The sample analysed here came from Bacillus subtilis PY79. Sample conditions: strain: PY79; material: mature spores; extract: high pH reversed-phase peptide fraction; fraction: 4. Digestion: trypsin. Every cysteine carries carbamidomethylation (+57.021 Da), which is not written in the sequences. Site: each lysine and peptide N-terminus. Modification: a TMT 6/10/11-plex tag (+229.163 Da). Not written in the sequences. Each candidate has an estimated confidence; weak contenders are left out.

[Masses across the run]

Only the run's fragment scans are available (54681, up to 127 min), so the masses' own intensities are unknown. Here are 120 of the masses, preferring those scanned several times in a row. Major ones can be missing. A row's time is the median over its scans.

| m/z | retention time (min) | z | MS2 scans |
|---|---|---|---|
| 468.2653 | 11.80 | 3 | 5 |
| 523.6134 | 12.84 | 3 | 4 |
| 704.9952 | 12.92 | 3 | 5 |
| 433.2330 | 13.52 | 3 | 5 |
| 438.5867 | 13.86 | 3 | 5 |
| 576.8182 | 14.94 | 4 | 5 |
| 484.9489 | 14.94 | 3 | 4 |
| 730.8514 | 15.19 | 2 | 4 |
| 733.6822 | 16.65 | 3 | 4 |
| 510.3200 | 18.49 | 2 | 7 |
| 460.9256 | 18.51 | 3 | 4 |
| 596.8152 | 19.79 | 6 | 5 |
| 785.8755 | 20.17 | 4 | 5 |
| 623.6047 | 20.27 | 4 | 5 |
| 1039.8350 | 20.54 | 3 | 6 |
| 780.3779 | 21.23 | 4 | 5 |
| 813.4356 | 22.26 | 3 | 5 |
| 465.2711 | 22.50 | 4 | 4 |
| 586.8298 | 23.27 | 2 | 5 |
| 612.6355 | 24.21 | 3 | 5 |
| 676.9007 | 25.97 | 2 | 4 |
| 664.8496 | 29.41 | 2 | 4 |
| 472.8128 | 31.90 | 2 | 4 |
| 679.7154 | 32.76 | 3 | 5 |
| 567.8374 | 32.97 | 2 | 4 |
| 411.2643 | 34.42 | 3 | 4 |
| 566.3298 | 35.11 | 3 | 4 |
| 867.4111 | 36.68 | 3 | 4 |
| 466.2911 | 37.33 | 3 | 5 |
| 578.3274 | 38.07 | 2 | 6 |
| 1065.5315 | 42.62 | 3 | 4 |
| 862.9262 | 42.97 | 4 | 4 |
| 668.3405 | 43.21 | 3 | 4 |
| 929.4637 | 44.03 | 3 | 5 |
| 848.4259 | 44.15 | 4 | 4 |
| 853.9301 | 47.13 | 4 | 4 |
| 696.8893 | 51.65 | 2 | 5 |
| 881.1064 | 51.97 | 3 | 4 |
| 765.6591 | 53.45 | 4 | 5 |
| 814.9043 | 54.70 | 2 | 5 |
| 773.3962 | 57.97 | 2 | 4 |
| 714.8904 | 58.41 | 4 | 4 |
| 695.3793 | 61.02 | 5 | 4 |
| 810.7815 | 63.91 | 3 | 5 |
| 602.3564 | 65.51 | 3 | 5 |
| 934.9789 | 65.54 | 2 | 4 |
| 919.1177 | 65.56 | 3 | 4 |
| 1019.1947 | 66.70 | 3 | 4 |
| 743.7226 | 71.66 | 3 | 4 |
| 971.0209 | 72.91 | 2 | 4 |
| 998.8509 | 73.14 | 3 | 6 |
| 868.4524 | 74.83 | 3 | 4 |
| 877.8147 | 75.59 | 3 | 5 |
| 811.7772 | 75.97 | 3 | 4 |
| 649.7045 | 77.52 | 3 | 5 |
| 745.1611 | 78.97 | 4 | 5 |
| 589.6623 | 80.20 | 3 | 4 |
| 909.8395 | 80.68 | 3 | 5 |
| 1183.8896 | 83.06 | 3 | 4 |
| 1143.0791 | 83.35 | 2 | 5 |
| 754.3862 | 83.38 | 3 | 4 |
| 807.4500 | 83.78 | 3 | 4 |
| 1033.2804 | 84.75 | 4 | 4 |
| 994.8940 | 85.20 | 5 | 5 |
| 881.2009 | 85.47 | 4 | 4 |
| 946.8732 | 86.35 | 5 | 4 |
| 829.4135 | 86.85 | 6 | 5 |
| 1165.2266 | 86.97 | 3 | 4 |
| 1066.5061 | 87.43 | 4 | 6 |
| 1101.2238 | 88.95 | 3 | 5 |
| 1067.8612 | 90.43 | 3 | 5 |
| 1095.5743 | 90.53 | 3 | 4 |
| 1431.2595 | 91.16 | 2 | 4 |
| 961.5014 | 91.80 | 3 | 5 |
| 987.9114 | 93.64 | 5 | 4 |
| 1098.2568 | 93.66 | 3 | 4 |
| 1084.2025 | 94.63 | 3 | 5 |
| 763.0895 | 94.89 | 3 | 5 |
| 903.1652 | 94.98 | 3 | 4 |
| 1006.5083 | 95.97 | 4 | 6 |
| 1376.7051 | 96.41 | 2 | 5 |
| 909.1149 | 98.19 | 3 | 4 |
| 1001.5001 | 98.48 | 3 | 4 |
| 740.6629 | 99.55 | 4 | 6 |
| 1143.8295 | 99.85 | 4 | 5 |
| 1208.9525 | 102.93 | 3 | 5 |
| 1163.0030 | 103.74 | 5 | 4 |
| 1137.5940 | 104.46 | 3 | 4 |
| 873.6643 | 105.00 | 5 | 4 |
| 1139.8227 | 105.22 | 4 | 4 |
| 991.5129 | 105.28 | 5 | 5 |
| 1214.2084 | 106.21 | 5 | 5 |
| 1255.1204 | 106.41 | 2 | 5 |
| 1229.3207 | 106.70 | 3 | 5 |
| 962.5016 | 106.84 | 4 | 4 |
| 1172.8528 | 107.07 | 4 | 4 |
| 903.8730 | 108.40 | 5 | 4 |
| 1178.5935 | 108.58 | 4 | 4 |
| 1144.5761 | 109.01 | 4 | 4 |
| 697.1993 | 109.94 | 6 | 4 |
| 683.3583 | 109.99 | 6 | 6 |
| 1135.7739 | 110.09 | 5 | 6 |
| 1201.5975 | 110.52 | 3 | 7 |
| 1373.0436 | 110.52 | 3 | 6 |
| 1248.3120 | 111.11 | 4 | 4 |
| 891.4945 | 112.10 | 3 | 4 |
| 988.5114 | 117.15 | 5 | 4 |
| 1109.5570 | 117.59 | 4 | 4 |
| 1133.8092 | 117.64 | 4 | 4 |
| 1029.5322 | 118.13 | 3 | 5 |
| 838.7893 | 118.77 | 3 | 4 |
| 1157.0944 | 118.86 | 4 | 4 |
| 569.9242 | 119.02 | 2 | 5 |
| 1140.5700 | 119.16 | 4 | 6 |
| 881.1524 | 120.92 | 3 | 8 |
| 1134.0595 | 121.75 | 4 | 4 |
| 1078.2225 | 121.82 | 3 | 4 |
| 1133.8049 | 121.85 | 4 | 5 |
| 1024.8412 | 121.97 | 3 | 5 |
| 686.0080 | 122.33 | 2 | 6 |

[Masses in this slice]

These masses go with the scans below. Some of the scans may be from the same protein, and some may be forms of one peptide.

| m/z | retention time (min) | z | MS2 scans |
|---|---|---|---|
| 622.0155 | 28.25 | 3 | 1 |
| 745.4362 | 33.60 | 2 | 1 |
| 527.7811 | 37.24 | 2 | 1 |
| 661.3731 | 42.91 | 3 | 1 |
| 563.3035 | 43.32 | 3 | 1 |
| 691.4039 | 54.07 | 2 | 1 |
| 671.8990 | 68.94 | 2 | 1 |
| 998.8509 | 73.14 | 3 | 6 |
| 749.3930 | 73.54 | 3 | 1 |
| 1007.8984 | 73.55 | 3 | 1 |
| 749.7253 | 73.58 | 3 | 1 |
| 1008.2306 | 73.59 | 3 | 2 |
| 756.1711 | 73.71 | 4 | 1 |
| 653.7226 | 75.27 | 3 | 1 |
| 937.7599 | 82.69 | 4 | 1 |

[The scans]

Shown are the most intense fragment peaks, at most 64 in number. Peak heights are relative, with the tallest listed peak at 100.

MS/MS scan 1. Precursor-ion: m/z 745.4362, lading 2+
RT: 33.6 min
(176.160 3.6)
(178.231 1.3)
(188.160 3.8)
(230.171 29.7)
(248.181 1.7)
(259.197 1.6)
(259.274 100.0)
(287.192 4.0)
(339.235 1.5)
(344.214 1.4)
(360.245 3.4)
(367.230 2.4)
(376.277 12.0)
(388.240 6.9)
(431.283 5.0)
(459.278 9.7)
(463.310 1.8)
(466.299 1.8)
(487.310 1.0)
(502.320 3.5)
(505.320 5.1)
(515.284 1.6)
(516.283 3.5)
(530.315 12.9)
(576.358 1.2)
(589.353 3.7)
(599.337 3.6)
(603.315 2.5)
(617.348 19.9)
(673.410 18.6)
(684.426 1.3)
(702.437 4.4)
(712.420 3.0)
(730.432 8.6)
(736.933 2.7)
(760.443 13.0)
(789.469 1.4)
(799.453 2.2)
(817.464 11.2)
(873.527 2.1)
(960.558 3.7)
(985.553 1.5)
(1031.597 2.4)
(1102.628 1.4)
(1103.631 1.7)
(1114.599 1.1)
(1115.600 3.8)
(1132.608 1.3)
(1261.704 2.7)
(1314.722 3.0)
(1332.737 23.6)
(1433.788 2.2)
Peak identities: y1 +K at 376.28; y2 +E at 505.32; y3 +A at 576.36; y4 +P at 673.41; y5 +S at 760.44; y6 +I at 873.53; y7 +S at 960.56; y8 +A at 1031.60; y9 +A at 1102.63; b1 +G at 287.19; b2 +T at 388.24; b3 +A at 459.28; b4 +A at 530.32; b5 +S at 617.35; b6 +I at 730.43; b7 +S at 817.46; b9 +PA at 985.55; b10 +E at 1114.60; y2-H2O at 487.31; b5-H2O at 599.34; b6-H2O at 712.42; b7-H2O at 799.45; a1 at 259.20; a2 at 360.25; a3 at 431.28; a4 at 502.32; a5 at 589.35; a6 at 702.44; a7 at 789.47; cleaved tag at 230.17; y9+i at 1103.63
Candidates, best first:
- GTAASISPAEK, probability 0.99

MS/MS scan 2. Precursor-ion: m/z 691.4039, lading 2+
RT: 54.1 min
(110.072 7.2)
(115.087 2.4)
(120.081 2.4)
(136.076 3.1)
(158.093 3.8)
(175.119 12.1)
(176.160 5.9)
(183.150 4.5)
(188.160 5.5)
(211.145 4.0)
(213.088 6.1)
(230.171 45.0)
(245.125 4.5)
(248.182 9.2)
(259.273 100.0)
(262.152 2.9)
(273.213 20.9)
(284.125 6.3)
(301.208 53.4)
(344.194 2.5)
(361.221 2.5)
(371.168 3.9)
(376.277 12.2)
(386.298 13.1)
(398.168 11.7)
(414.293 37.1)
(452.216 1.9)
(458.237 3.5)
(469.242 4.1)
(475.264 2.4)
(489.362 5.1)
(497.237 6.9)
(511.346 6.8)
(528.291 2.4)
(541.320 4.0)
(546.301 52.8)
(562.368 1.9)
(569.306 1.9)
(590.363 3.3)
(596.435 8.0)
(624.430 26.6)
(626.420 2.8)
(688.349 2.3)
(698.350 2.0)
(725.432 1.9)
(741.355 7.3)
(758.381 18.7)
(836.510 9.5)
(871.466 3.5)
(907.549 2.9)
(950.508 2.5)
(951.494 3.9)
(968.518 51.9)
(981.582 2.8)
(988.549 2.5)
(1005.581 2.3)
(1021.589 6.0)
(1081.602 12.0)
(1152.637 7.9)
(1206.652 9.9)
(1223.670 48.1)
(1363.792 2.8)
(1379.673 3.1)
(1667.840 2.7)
Peak identities: y1 +R at 175.12; y2 +S at 262.15; y3 +V at 361.22; y4 +N at 475.26; y5 +A at 546.30; y7 +PD at 758.38; y8 +I at 871.47; y9 +P at 968.52; y10 +L at 1081.60; b1 +A at 301.21; b2 +L at 414.29; b3 +P at 511.35; b4 +I at 624.43; b6 +PD at 836.51; b7 +A at 907.55; b8 +N at 1021.59; y1-NH3 at 158.09; y2-NH3 at 245.13; y3-NH3 at 344.19; y4-NH3 at 458.24; y5-H2O at 528.29; y7-NH3 at 741.36; y9-H2O at 950.51; y9-NH3 at 951.49; a1 at 273.21; a2 at 386.30; a4 at 596.44; internal-LP-CO at 183.15; internal-LP at 211.15; internal-PD at 213.09; internal-PDA at 284.13; internal-PDAN at 398.17; internal-PDANV at 497.24; cleaved tag at 230.17
Candidates, best first:
- ALPIPDANVSR, probability 0.99

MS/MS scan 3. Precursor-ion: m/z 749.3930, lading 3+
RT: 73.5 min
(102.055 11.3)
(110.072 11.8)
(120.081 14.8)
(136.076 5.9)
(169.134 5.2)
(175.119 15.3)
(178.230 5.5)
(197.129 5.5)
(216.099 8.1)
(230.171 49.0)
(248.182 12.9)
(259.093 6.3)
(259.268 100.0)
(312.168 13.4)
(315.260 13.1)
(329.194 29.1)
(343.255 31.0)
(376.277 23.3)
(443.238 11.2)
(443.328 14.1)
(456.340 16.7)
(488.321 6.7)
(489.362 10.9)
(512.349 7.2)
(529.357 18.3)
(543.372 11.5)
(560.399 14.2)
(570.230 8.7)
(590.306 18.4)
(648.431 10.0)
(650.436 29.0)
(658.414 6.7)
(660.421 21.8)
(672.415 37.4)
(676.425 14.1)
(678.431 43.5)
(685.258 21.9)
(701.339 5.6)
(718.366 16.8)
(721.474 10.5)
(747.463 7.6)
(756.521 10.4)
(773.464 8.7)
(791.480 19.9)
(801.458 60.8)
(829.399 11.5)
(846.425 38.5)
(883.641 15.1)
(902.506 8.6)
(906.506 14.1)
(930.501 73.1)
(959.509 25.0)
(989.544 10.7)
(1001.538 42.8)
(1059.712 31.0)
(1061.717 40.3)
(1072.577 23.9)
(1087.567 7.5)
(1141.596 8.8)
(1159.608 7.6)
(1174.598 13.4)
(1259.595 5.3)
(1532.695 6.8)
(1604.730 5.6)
Peak identities: y1 +R at 175.12; y3 +PG at 329.19; y4 +N at 443.24; y5 +F at 590.31; y6 +Q at 718.37; y7 +Q at 846.43; y8 +I at 959.51; y9 +Q at 1087.57; y10 +S at 1174.60; b1 +L at 343.26; b2 +L at 456.34; b3 +S at 543.37; b4 +E at 672.42; b5 +E at 801.46; b6 +E at 930.50; b7 +A at 1001.54; b8 +A at 1072.58; b9 +S at 1159.61; y3-NH3 at 312.17; y6-NH3 at 701.34; y7-NH3 at 829.40; b9-H2O at 1141.60; a1 at 315.26; a5 at 773.46; a6 at 902.51; internal-SQ at 216.10; internal-EE at 259.09; imm(E) at 102.06; imm(F) at 120.08; cleaved tag at 230.17
Candidates, best first:
- LLSEEEAASQIQQFNPGR, probability 0.99

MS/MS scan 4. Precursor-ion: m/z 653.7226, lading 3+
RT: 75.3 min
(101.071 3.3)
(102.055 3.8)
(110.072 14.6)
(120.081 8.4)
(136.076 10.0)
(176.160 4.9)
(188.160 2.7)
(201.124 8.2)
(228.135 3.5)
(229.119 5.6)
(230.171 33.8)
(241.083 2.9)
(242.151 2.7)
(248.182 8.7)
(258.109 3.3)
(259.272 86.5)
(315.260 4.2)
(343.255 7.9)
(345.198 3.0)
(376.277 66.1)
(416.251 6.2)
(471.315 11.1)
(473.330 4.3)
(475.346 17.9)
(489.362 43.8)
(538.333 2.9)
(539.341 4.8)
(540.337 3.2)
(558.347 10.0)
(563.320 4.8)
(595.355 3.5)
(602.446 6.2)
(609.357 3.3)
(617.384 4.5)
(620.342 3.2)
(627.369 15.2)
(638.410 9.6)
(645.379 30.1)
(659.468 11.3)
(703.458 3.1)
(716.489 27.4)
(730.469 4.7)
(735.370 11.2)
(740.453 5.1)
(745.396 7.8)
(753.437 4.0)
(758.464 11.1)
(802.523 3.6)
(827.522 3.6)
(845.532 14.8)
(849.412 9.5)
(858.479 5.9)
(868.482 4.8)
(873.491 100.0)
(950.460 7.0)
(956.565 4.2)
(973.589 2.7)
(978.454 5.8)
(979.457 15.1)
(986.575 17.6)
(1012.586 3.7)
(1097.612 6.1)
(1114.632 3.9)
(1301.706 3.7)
Peak identities: y1 +K at 376.28; y2 +L at 489.36; y3 +L at 602.45; y4 +G at 659.47; y5 +G at 716.49; y6 +E at 845.53; y7 +Q at 973.59; b1 +L at 343.26; b2 +Q at 471.32; b3 +S at 558.35; b4 +S at 645.38; b5 +I at 758.46; b6 +D at 873.49; b7 +L at 986.58; b8 +Q at 1114.63; y6-H2O at 827.52; y7-NH3 at 956.57; b3-H2O at 540.34; b4-H2O at 627.37; b5-H2O at 740.45; b8-NH3 at 1097.61; a1 at 315.26; a4 at 617.38; a5 at 730.47; internal-SI at 201.12; internal-GGL at 228.14; internal-ID at 229.12; internal-LQ at 242.15; internal-QE at 258.11; imm(Q) at 101.07; imm(E) at 102.06; cleaved tag at 230.17
Candidates, best first:
- LQSSIDLQEGGLLK, probability 0.99

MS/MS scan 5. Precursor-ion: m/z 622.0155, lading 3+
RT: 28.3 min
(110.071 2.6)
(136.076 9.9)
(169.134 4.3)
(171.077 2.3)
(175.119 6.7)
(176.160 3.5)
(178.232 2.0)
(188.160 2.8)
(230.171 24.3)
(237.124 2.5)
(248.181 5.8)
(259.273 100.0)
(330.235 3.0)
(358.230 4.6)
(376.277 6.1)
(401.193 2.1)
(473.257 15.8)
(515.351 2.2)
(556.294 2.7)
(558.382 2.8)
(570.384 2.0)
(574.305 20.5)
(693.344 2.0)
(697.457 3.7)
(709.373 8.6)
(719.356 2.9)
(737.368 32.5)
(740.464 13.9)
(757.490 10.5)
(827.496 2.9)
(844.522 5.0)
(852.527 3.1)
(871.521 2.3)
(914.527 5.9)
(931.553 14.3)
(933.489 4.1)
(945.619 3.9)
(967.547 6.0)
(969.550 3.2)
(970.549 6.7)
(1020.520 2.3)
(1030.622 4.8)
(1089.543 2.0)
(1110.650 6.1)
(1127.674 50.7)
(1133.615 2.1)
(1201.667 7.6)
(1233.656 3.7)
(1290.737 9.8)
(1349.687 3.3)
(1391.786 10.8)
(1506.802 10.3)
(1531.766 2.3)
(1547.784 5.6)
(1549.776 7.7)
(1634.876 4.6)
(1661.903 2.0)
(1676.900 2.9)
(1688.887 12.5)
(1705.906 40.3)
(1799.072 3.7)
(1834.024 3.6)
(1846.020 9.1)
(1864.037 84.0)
Peak identities: y1 +R at 175.12; y4 +PQK at 757.49; y5 +S at 844.52; y6 +S at 931.55; y7 +V at 1030.62; y8 +P at 1127.67; y9 +Y at 1290.74; y10 +T at 1391.79; y11 +D at 1506.80; b1 +Q at 358.23; b2 +D at 473.26; b3 +T at 574.31; b4 +Y at 737.37; b6 +PV at 933.49; b7 +S at 1020.52; y2-NH3 at 515.35; y4-NH3 at 740.46; y5-NH3 at 827.50; y6-NH3 at 914.53; y8-NH3 at 1110.65; b3-H2O at 556.29; b4-H2O at 719.36; b8-H2O at 1089.54; a1 at 330.24; a4 at 709.37; p at 1864.04; imm(Y) at 136.08; cleaved tag at 230.17
Candidates, best first:
- QDTYPVSSPQKR, probability 0.99

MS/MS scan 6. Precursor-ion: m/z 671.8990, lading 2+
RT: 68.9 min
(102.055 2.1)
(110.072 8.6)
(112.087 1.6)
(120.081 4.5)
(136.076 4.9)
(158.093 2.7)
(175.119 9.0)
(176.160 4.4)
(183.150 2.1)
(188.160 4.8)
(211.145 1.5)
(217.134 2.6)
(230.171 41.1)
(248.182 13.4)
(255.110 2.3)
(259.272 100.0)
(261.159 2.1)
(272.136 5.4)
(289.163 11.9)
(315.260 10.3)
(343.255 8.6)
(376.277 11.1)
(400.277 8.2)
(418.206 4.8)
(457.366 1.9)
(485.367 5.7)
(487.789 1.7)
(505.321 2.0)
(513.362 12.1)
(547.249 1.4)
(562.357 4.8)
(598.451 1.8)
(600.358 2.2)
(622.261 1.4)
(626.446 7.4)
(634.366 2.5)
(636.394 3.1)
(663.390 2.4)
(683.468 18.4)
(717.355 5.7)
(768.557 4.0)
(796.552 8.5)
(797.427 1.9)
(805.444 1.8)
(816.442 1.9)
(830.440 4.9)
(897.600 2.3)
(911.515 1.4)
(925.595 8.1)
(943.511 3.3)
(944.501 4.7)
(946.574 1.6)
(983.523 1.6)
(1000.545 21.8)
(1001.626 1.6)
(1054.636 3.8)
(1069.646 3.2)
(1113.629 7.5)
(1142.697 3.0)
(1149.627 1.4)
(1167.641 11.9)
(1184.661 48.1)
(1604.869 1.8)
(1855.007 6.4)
Peak identities: y1 +R at 175.12; y2 +N at 289.16; y3 +E at 418.21; y4 +E at 547.25; y6 +GL at 717.36; y7 +L at 830.44; y9 +GL at 1000.55; b1 +I at 343.26; b2 +G at 400.28; b3 +L at 513.36; b4 +L at 626.45; b5 +G at 683.47; b6 +L at 796.55; b7 +E at 925.60; b8 +E at 1054.64; y1-NH3 at 158.09; y2-NH3 at 272.14; y9-NH3 at 983.52; a1 at 315.26; a3 at 485.37; a4 at 598.45; a6 at 768.56; a7 at 897.60; p-NH3²⁺ at 663.39; imm(E) at 102.06; imm(R-NH3) at 112.09; cleaved tag at 230.17
Candidates, best first:
- IGLLGLEENR, probability 0.99

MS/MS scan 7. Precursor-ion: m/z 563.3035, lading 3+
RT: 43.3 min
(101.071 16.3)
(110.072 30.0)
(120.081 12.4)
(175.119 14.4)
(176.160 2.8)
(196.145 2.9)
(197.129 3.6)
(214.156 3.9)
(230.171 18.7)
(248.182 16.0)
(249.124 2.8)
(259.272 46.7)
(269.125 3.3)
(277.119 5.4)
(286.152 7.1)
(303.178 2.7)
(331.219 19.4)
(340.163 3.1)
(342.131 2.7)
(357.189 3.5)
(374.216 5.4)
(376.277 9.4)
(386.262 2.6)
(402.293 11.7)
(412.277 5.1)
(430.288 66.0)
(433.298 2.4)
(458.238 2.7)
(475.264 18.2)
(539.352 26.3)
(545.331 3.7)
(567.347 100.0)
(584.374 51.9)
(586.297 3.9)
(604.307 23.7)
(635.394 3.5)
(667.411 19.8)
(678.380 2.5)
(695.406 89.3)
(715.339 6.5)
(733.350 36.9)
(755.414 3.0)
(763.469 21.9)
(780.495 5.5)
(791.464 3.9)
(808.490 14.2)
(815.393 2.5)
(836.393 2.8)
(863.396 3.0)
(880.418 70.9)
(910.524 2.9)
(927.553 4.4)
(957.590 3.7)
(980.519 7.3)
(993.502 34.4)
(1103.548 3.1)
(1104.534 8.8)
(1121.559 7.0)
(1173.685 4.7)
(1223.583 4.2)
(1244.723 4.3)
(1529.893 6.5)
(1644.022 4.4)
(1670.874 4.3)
Peak identities: y1 +R at 175.12; y2 +Q at 303.18; y3 +A at 374.22; y4 +T at 475.26; y5 +E at 604.31; y6 +E at 733.35; y7 +F at 880.42; y8 +L at 993.50; y9 +Q at 1121.56; b1 +T at 331.22; b2 +V at 430.29; b3 +H at 567.35; b4 +Q at 695.41; b5 +L at 808.49; y2-NH3 at 286.15; y3-NH3 at 357.19; y4-NH3 at 458.24; y5-H2O at 586.30; y6-H2O at 715.34; y7-NH3 at 863.40; y9-H2O at 1103.55; y9-NH3 at 1104.53; b2-H2O at 412.28; b4-NH3 at 678.38; b5-NH3 at 791.46; a2 at 402.29; a3 at 539.35; a4 at 667.41; a5 at 780.50; internal-FE-CO at 249.12; internal-FE at 277.12; imm(Q) at 101.07; imm(H) at 110.07; imm(F) at 120.08; cleaved tag at 230.17
Candidates, best first:
- TVHQLFEETAQR, probability 0.99

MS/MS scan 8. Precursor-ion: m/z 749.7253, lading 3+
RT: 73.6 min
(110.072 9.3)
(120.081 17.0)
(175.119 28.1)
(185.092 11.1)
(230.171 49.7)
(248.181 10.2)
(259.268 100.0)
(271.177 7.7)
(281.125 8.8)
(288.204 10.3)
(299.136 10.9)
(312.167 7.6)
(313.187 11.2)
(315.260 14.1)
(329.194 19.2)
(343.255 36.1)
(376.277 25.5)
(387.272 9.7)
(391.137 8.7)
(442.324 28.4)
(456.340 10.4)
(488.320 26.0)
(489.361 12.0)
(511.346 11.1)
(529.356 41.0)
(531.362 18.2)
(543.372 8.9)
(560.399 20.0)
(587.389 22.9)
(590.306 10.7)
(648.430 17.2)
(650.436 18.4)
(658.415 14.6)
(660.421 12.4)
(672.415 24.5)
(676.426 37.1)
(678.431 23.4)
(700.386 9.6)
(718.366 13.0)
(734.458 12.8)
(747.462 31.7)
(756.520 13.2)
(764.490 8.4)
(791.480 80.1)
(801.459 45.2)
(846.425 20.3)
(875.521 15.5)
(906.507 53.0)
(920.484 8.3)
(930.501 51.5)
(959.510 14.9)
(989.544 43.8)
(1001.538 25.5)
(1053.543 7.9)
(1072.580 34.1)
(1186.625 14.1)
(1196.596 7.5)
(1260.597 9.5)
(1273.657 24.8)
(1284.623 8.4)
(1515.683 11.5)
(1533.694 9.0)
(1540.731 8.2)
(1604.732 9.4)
Peak identities: y1 +R at 175.12; y3 +PG at 329.19; y5 +FN at 590.31; y6 +Q at 718.37; y7 +Q at 846.43; y8 +I at 959.51; b1 +L at 343.26; b2 +L at 456.34; b3 +S at 543.37; b4 +E at 672.42; b5 +E at 801.46; b6 +E at 930.50; b7 +A at 1001.54; b8 +A at 1072.58; y3-NH3 at 312.17; a1 at 315.26; imm(F) at 120.08; cleaved tag at 230.17
Candidates, best first:
- LLSEEEAASQIQQFNPGR as its M+1 isotope, probability 0.98

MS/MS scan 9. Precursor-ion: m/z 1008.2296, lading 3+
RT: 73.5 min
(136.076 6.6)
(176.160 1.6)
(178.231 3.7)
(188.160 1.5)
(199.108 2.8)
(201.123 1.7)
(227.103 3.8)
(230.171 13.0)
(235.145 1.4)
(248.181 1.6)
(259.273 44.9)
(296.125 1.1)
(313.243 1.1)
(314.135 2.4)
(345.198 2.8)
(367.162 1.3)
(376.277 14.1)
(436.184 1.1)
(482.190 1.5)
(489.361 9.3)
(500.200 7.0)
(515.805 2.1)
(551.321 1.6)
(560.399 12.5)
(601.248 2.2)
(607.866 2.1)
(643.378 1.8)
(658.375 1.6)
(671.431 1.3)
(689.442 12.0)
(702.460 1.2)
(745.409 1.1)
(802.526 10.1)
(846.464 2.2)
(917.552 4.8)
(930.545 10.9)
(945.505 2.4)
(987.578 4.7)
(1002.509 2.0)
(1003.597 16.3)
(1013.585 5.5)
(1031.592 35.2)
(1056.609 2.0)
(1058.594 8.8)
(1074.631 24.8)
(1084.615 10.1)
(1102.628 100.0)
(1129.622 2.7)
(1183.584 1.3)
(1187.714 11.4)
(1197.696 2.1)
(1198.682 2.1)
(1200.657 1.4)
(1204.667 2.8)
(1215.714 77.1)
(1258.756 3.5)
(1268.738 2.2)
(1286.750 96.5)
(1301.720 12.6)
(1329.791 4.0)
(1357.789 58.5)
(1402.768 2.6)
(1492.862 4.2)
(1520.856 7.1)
Peak identities: y1 +K at 376.28; y2 +L at 489.36; y3 +A at 560.40; y4 +E at 689.44; y5 +I at 802.53; y6 +D at 917.55; y9 +ESA at 1204.67; y10 +P at 1301.72; y11 +T at 1402.77; b1 +D at 345.20; b2 +K at 702.46; b5 +GGN at 930.55; b6 +T at 1031.59; b7 +A at 1102.63; b8 +I at 1215.71; b9 +A at 1286.75; b10 +A at 1357.79; b11 +Y at 1520.86; y4-H2O at 671.43; y8-NH3 at 1058.59; b6-H2O at 1013.59; b7-H2O at 1084.62; b8-H2O at 1197.70; b8-NH3 at 1198.68; b9-H2O at 1268.74; a6 at 1003.60; a7 at 1074.63; a8 at 1187.71; a9 at 1258.76; a10 at 1329.79; a11 at 1492.86; internal-TP at 199.11; internal-VT at 201.12; internal-PE at 227.10; internal-PES-H2O at 296.13; internal-PES at 314.14; internal-PESAD at 500.20; imm(Y) at 136.08; cleaved tag at 230.17
Candidates, best first:
- DKGGNTAIAAYVTPESADIEALK as its M+1 isotope, probability 0.99

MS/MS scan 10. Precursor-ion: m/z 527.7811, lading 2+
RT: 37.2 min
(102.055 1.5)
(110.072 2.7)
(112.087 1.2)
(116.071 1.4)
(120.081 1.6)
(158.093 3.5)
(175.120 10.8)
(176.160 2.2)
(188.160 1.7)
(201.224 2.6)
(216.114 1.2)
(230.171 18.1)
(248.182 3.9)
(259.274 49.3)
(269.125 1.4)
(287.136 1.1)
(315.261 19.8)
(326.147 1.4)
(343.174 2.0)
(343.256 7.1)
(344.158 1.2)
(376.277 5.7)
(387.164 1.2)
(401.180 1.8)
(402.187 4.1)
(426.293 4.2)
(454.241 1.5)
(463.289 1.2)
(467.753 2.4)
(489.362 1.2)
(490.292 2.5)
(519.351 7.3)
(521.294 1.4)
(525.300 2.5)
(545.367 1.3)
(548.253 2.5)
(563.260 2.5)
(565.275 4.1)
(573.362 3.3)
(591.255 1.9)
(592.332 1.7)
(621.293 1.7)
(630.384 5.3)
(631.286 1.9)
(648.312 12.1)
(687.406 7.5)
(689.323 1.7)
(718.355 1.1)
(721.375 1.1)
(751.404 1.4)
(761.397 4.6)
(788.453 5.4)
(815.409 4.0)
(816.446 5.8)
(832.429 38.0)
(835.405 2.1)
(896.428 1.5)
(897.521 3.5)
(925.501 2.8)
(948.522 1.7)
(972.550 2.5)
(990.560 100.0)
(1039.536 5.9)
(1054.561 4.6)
Peak identities: y1 +R at 175.12; y5 at 565.28; b1 +I at 343.26; b2 +M(ox) at 490.29; b5 +FGG at 751.40; y1-NH3 at 158.09; y2-NH3 at 287.14; y3-H2O at 343.17; y3-NH3 at 344.16; y4-NH3 at 401.18; y5-NH3 at 548.25; y6-CH4SO at 648.31; b2-CH4SO at 426.29; b3-CH4SO at 573.36; b4-CH4SO at 630.38; b5-CH4SO at 687.41; b6-CH4SO at 816.45; a1 at 315.26; p at 1054.56; imm(E) at 102.06; imm(R-NH3) at 112.09; imm(F) at 120.08; cleaved tag at 230.17
Candidates, best first:
- IM(ox)FGGER, probability 0.90

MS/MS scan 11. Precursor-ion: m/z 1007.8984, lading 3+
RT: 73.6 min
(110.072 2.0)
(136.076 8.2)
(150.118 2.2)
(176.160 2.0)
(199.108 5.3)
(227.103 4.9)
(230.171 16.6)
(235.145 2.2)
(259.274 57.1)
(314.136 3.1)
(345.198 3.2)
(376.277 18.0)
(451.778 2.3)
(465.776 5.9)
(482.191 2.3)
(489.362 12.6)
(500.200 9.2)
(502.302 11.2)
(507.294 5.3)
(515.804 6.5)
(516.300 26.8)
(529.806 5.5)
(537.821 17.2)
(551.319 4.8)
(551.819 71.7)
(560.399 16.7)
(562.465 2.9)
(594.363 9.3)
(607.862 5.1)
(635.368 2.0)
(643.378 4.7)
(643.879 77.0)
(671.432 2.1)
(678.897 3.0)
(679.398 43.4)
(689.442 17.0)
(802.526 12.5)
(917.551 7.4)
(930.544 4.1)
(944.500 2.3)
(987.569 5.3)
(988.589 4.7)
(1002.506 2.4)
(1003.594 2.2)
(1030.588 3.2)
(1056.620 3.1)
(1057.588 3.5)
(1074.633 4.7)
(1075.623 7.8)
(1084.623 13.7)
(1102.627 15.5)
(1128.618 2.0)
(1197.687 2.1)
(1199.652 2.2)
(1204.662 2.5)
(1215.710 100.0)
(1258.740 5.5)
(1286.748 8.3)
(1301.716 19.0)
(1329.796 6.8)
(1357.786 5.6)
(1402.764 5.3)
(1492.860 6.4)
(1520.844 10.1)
Peak identities: y1 +K at 376.28; y2 +L at 489.36; y3 +A at 560.40; y4 +E at 689.44; y5 +I at 802.53; y6 +D at 917.55; y7 +A at 988.59; y8 +S at 1075.62; y9 +E at 1204.66; y10 +P at 1301.72; y11 +T at 1402.76; b1 +D at 345.20; b5 at 930.54; b5²⁺ at 465.78; b6²⁺ +T at 516.30; b7 +A at 1102.63; b7²⁺ at 551.82; b8 +I at 1215.71; b9 +A at 1286.75; b9²⁺ at 643.88; b10 +A at 1357.79; b10²⁺ at 679.40; b11 +Y at 1520.84; y4-H2O at 671.43; y8-NH3²⁺ at 529.81; b6-H2O²⁺ at 507.29; b7-H2O at 1084.62; b9-NH3²⁺ at 635.37; a7 at 1074.63; a10 at 1329.80; a11 at 1492.86; internal-TP at 199.11; internal-PE at 227.10; internal-PES at 314.14; internal-PESAD at 500.20; imm(Y) at 136.08; cleaved tag at 230.17
Candidates, best first:
- DKGGNTAIAAYVTPESADIEALK, probability 0.99

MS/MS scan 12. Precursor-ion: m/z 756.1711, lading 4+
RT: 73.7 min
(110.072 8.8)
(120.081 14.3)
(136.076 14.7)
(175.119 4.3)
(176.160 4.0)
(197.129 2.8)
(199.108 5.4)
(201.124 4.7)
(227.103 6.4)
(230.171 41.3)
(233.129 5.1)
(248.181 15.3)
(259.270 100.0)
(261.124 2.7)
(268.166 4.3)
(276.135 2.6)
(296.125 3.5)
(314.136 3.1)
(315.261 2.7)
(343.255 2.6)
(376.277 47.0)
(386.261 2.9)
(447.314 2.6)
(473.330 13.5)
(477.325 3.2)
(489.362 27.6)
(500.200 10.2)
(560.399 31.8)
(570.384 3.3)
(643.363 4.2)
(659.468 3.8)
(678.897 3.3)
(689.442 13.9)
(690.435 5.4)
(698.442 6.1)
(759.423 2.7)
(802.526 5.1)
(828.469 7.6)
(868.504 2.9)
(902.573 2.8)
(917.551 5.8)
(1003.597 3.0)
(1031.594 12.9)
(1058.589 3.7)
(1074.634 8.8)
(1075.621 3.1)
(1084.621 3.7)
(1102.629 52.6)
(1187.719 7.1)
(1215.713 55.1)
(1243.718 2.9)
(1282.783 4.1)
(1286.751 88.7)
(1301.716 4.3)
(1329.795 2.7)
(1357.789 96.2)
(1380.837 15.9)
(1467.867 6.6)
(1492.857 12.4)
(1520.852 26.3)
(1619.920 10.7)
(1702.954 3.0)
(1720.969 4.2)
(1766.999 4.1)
Same neutral mass as scan 11, at another charge and at about the same time. The peaks in common include that scan's y1, y2, y3, y4, y5, y6, y8 and y10.
Peak identities: y1 +K at 376.28; y2 +L at 489.36; y3 +A at 560.40; y4 +E at 689.44; y5 +I at 802.53; y6 +D at 917.55; y8 +SA at 1075.62; y10 +PE at 1301.72; b6 at 1031.59; b7 +A at 1102.63; b8 +I at 1215.71; b9 +A at 1286.75; b10 +A at 1357.79; b11 +Y at 1520.85; b12 +V at 1619.92; b13 +T at 1720.97; y8-NH3 at 1058.59; b7-H2O at 1084.62; b13-H2O at 1702.95; a6 at 1003.60; a7 at 1074.63; a8 at 1187.72; a10 at 1329.80; a11 at 1492.86; internal-TP at 199.11; internal-VT at 201.12; internal-PE at 227.10; internal-PES-H2O at 296.13; internal-PES at 314.14; internal-PESAD at 500.20; imm(Y) at 136.08; cleaved tag at 230.17
Candidates, best first:
- DKGGNTAIAAYVTPESADIEALK, probability 0.99

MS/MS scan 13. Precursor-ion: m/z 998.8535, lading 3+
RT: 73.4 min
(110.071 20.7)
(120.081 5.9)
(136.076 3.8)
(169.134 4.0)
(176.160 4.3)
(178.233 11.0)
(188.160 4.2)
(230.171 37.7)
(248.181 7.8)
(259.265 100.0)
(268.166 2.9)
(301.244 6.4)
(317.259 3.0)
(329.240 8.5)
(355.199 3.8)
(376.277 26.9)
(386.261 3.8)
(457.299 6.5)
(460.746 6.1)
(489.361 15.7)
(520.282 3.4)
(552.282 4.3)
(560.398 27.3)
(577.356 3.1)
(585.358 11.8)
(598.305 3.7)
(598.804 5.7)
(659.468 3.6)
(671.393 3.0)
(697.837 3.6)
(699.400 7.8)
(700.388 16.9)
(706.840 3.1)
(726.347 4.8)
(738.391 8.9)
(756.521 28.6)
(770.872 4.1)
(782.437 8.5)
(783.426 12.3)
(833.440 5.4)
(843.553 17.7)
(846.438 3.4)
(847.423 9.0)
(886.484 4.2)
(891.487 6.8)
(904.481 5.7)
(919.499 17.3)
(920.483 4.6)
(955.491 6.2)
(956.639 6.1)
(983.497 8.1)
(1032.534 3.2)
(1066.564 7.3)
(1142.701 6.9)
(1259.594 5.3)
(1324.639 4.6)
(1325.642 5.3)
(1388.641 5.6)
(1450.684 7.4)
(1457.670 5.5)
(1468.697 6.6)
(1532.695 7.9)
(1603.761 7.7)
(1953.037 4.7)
Peak identities: y1 +K at 376.28; y2 +L at 489.36; y3 +A at 560.40; y4 +V at 659.47; y5 +P at 756.52; y6 +S at 843.55; y7 +I at 956.64; y9 +GE at 1142.70; b1 +V at 329.24; b2 +G at 386.26; b3 +A at 457.30; b4 +Q at 585.36; b5 +N at 699.40; b6 +M(ox) at 846.44; b7 +H at 983.50; b10 +FEE at 1388.64; b12 +SG at 1532.70; y23-NH3²⁺ at 1324.64; b6-CH4SO at 782.44; b7-CH4SO at 919.50; b8-CH4SO at 1066.56; b11-H2O at 1457.67; b12-CH4SO at 1468.70; a1 at 301.24; internal-PVA at 268.17; internal-SPVA at 355.20; imm(H) at 110.07; imm(F) at 120.08; cleaved tag at 230.17
Candidates, best first:
- VGAQNM(ox)HFEESGAFTGEISPVALK as its M+1 isotope, probability 0.90

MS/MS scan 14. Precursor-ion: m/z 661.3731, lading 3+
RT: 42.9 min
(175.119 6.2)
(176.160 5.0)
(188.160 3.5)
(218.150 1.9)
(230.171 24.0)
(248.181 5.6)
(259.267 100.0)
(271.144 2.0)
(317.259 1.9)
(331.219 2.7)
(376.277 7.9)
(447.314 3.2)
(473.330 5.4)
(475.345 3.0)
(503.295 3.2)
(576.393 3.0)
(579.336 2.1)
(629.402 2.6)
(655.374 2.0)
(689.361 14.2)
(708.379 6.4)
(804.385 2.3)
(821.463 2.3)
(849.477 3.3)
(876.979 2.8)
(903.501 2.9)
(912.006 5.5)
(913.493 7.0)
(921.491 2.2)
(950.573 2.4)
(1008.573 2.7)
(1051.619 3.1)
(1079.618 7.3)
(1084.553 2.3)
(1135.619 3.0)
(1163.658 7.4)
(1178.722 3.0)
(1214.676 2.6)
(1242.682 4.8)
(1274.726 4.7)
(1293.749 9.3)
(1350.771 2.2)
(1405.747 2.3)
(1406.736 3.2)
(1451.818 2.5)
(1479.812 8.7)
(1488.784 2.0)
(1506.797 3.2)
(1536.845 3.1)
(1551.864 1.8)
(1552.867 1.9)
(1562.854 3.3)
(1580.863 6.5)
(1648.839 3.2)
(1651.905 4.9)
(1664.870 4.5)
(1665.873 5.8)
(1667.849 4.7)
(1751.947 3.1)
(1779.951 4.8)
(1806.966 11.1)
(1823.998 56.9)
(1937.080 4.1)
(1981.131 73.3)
Peak identities: y1 +R at 175.12; y4 +TVQ at 503.30; y6 +GE at 689.36; y7 +D at 804.39; y9 +IK at 1274.73; b1 +T at 331.22; b3 +TF at 579.34; b4 +E at 708.38; b5 +I at 821.46; b6 +K at 1178.72; b7 +D at 1293.75; b8 +G at 1350.77; b9 +E at 1479.81; b10 +T at 1580.86; b10-H2O at 1562.85; a9 at 1451.82; a10 at 1552.87; p-H2O³⁺ at 655.37; cleaved tag at 230.17
Candidates, best first:
- TTFEIKDGETVQR, probability 0.99

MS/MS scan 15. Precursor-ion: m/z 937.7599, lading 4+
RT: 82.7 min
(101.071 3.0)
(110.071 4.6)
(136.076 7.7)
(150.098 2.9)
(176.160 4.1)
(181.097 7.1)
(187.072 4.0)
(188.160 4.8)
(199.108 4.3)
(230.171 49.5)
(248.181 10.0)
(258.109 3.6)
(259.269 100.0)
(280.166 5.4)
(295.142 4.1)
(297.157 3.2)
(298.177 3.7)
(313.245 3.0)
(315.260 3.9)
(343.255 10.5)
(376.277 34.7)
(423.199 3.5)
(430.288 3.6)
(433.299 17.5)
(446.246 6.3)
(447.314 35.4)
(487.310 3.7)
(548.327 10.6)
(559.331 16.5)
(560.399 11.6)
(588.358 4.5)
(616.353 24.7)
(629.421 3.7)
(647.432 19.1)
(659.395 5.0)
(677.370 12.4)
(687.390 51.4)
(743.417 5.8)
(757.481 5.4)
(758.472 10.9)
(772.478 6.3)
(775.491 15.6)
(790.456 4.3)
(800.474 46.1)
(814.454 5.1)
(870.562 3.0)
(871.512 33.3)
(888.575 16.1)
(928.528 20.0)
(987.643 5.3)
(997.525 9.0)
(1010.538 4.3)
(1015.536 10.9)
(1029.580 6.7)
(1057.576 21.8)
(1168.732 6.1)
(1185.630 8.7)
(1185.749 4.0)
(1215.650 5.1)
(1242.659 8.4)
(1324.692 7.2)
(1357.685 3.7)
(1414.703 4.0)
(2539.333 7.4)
Peak identities: y1 +K at 376.28; y2 +G at 433.30; y3 +N(deam) at 548.33; y4 +E at 677.37; y5 +I at 790.46; y7 +GY at 1010.54; b2 +SE at 446.25; b3 +L at 559.33; b5 +PS at 743.42; b8 +GQS at 1015.54; b10 +LS at 1215.65; b20 at 2539.33; b8-H2O at 997.53; internal-LPS-H2O at 280.17; internal-LPS at 298.18; internal-TEK at 588.36; internal-PETEK at 814.45; imm(Q) at 101.07; imm(Y) at 136.08; cleaved tag at 230.17
Candidates, best first:
- SELPSGQSLSPETEKPNALDVVGYIEN(deam)GK as its M+1 isotope, probability 0.90

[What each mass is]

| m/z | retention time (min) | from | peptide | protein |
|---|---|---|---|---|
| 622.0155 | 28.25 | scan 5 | QDTYPVSSPQKR | srfAA |
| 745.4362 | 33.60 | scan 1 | GTAASISPAEK | srfAA |
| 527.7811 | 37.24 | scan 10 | IM(ox)FGGER | srfAA |
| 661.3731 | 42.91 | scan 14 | TTFEIKDGETVQR | srfAA |
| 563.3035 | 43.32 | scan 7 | TVHQLFEETAQR | srfAA |
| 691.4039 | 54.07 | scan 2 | ALPIPDANVSR | srfAA |
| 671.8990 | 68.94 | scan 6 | IGLLGLEENR | srfAA |
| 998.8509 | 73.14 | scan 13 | VGAQNM(ox)HFEESGAFTGEISPVALK as its M+1 isotope | tpiA |
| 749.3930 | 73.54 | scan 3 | LLSEEEAASQIQQFNPGR | srfAA |
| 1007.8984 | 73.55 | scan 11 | DKGGNTAIAAYVTPESADIEALK | srfAA |
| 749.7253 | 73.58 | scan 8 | LLSEEEAASQIQQFNPGR as its M+1 isotope | srfAA |
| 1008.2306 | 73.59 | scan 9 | DKGGNTAIAAYVTPESADIEALK as its M+1 isotope | srfAA |
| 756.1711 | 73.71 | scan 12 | DKGGNTAIAAYVTPESADIEALK | srfAA |
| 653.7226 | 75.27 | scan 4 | LQSSIDLQEGGLLK | srfAA |
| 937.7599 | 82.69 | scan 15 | SELPSGQSLSPETEKPNALDVVGYIEN(deam)GK as its M+1 isotope | srfAA |

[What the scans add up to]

- Scans 1, 2, 3, 4, 5, 6, 7, 8, 9, 10, 11, 12, 14 and 15: 11 peptides of Surfactin synthase subunit 1 (srfAA, P27206). These scans cover residues 1169-1178, 1481-1498, 1766-1772, 1994-2004, 2087-2109, 2156-2168, 2546-2557, 2967-2989, 3224-3237 and 3494-3522 of its 3587 residues.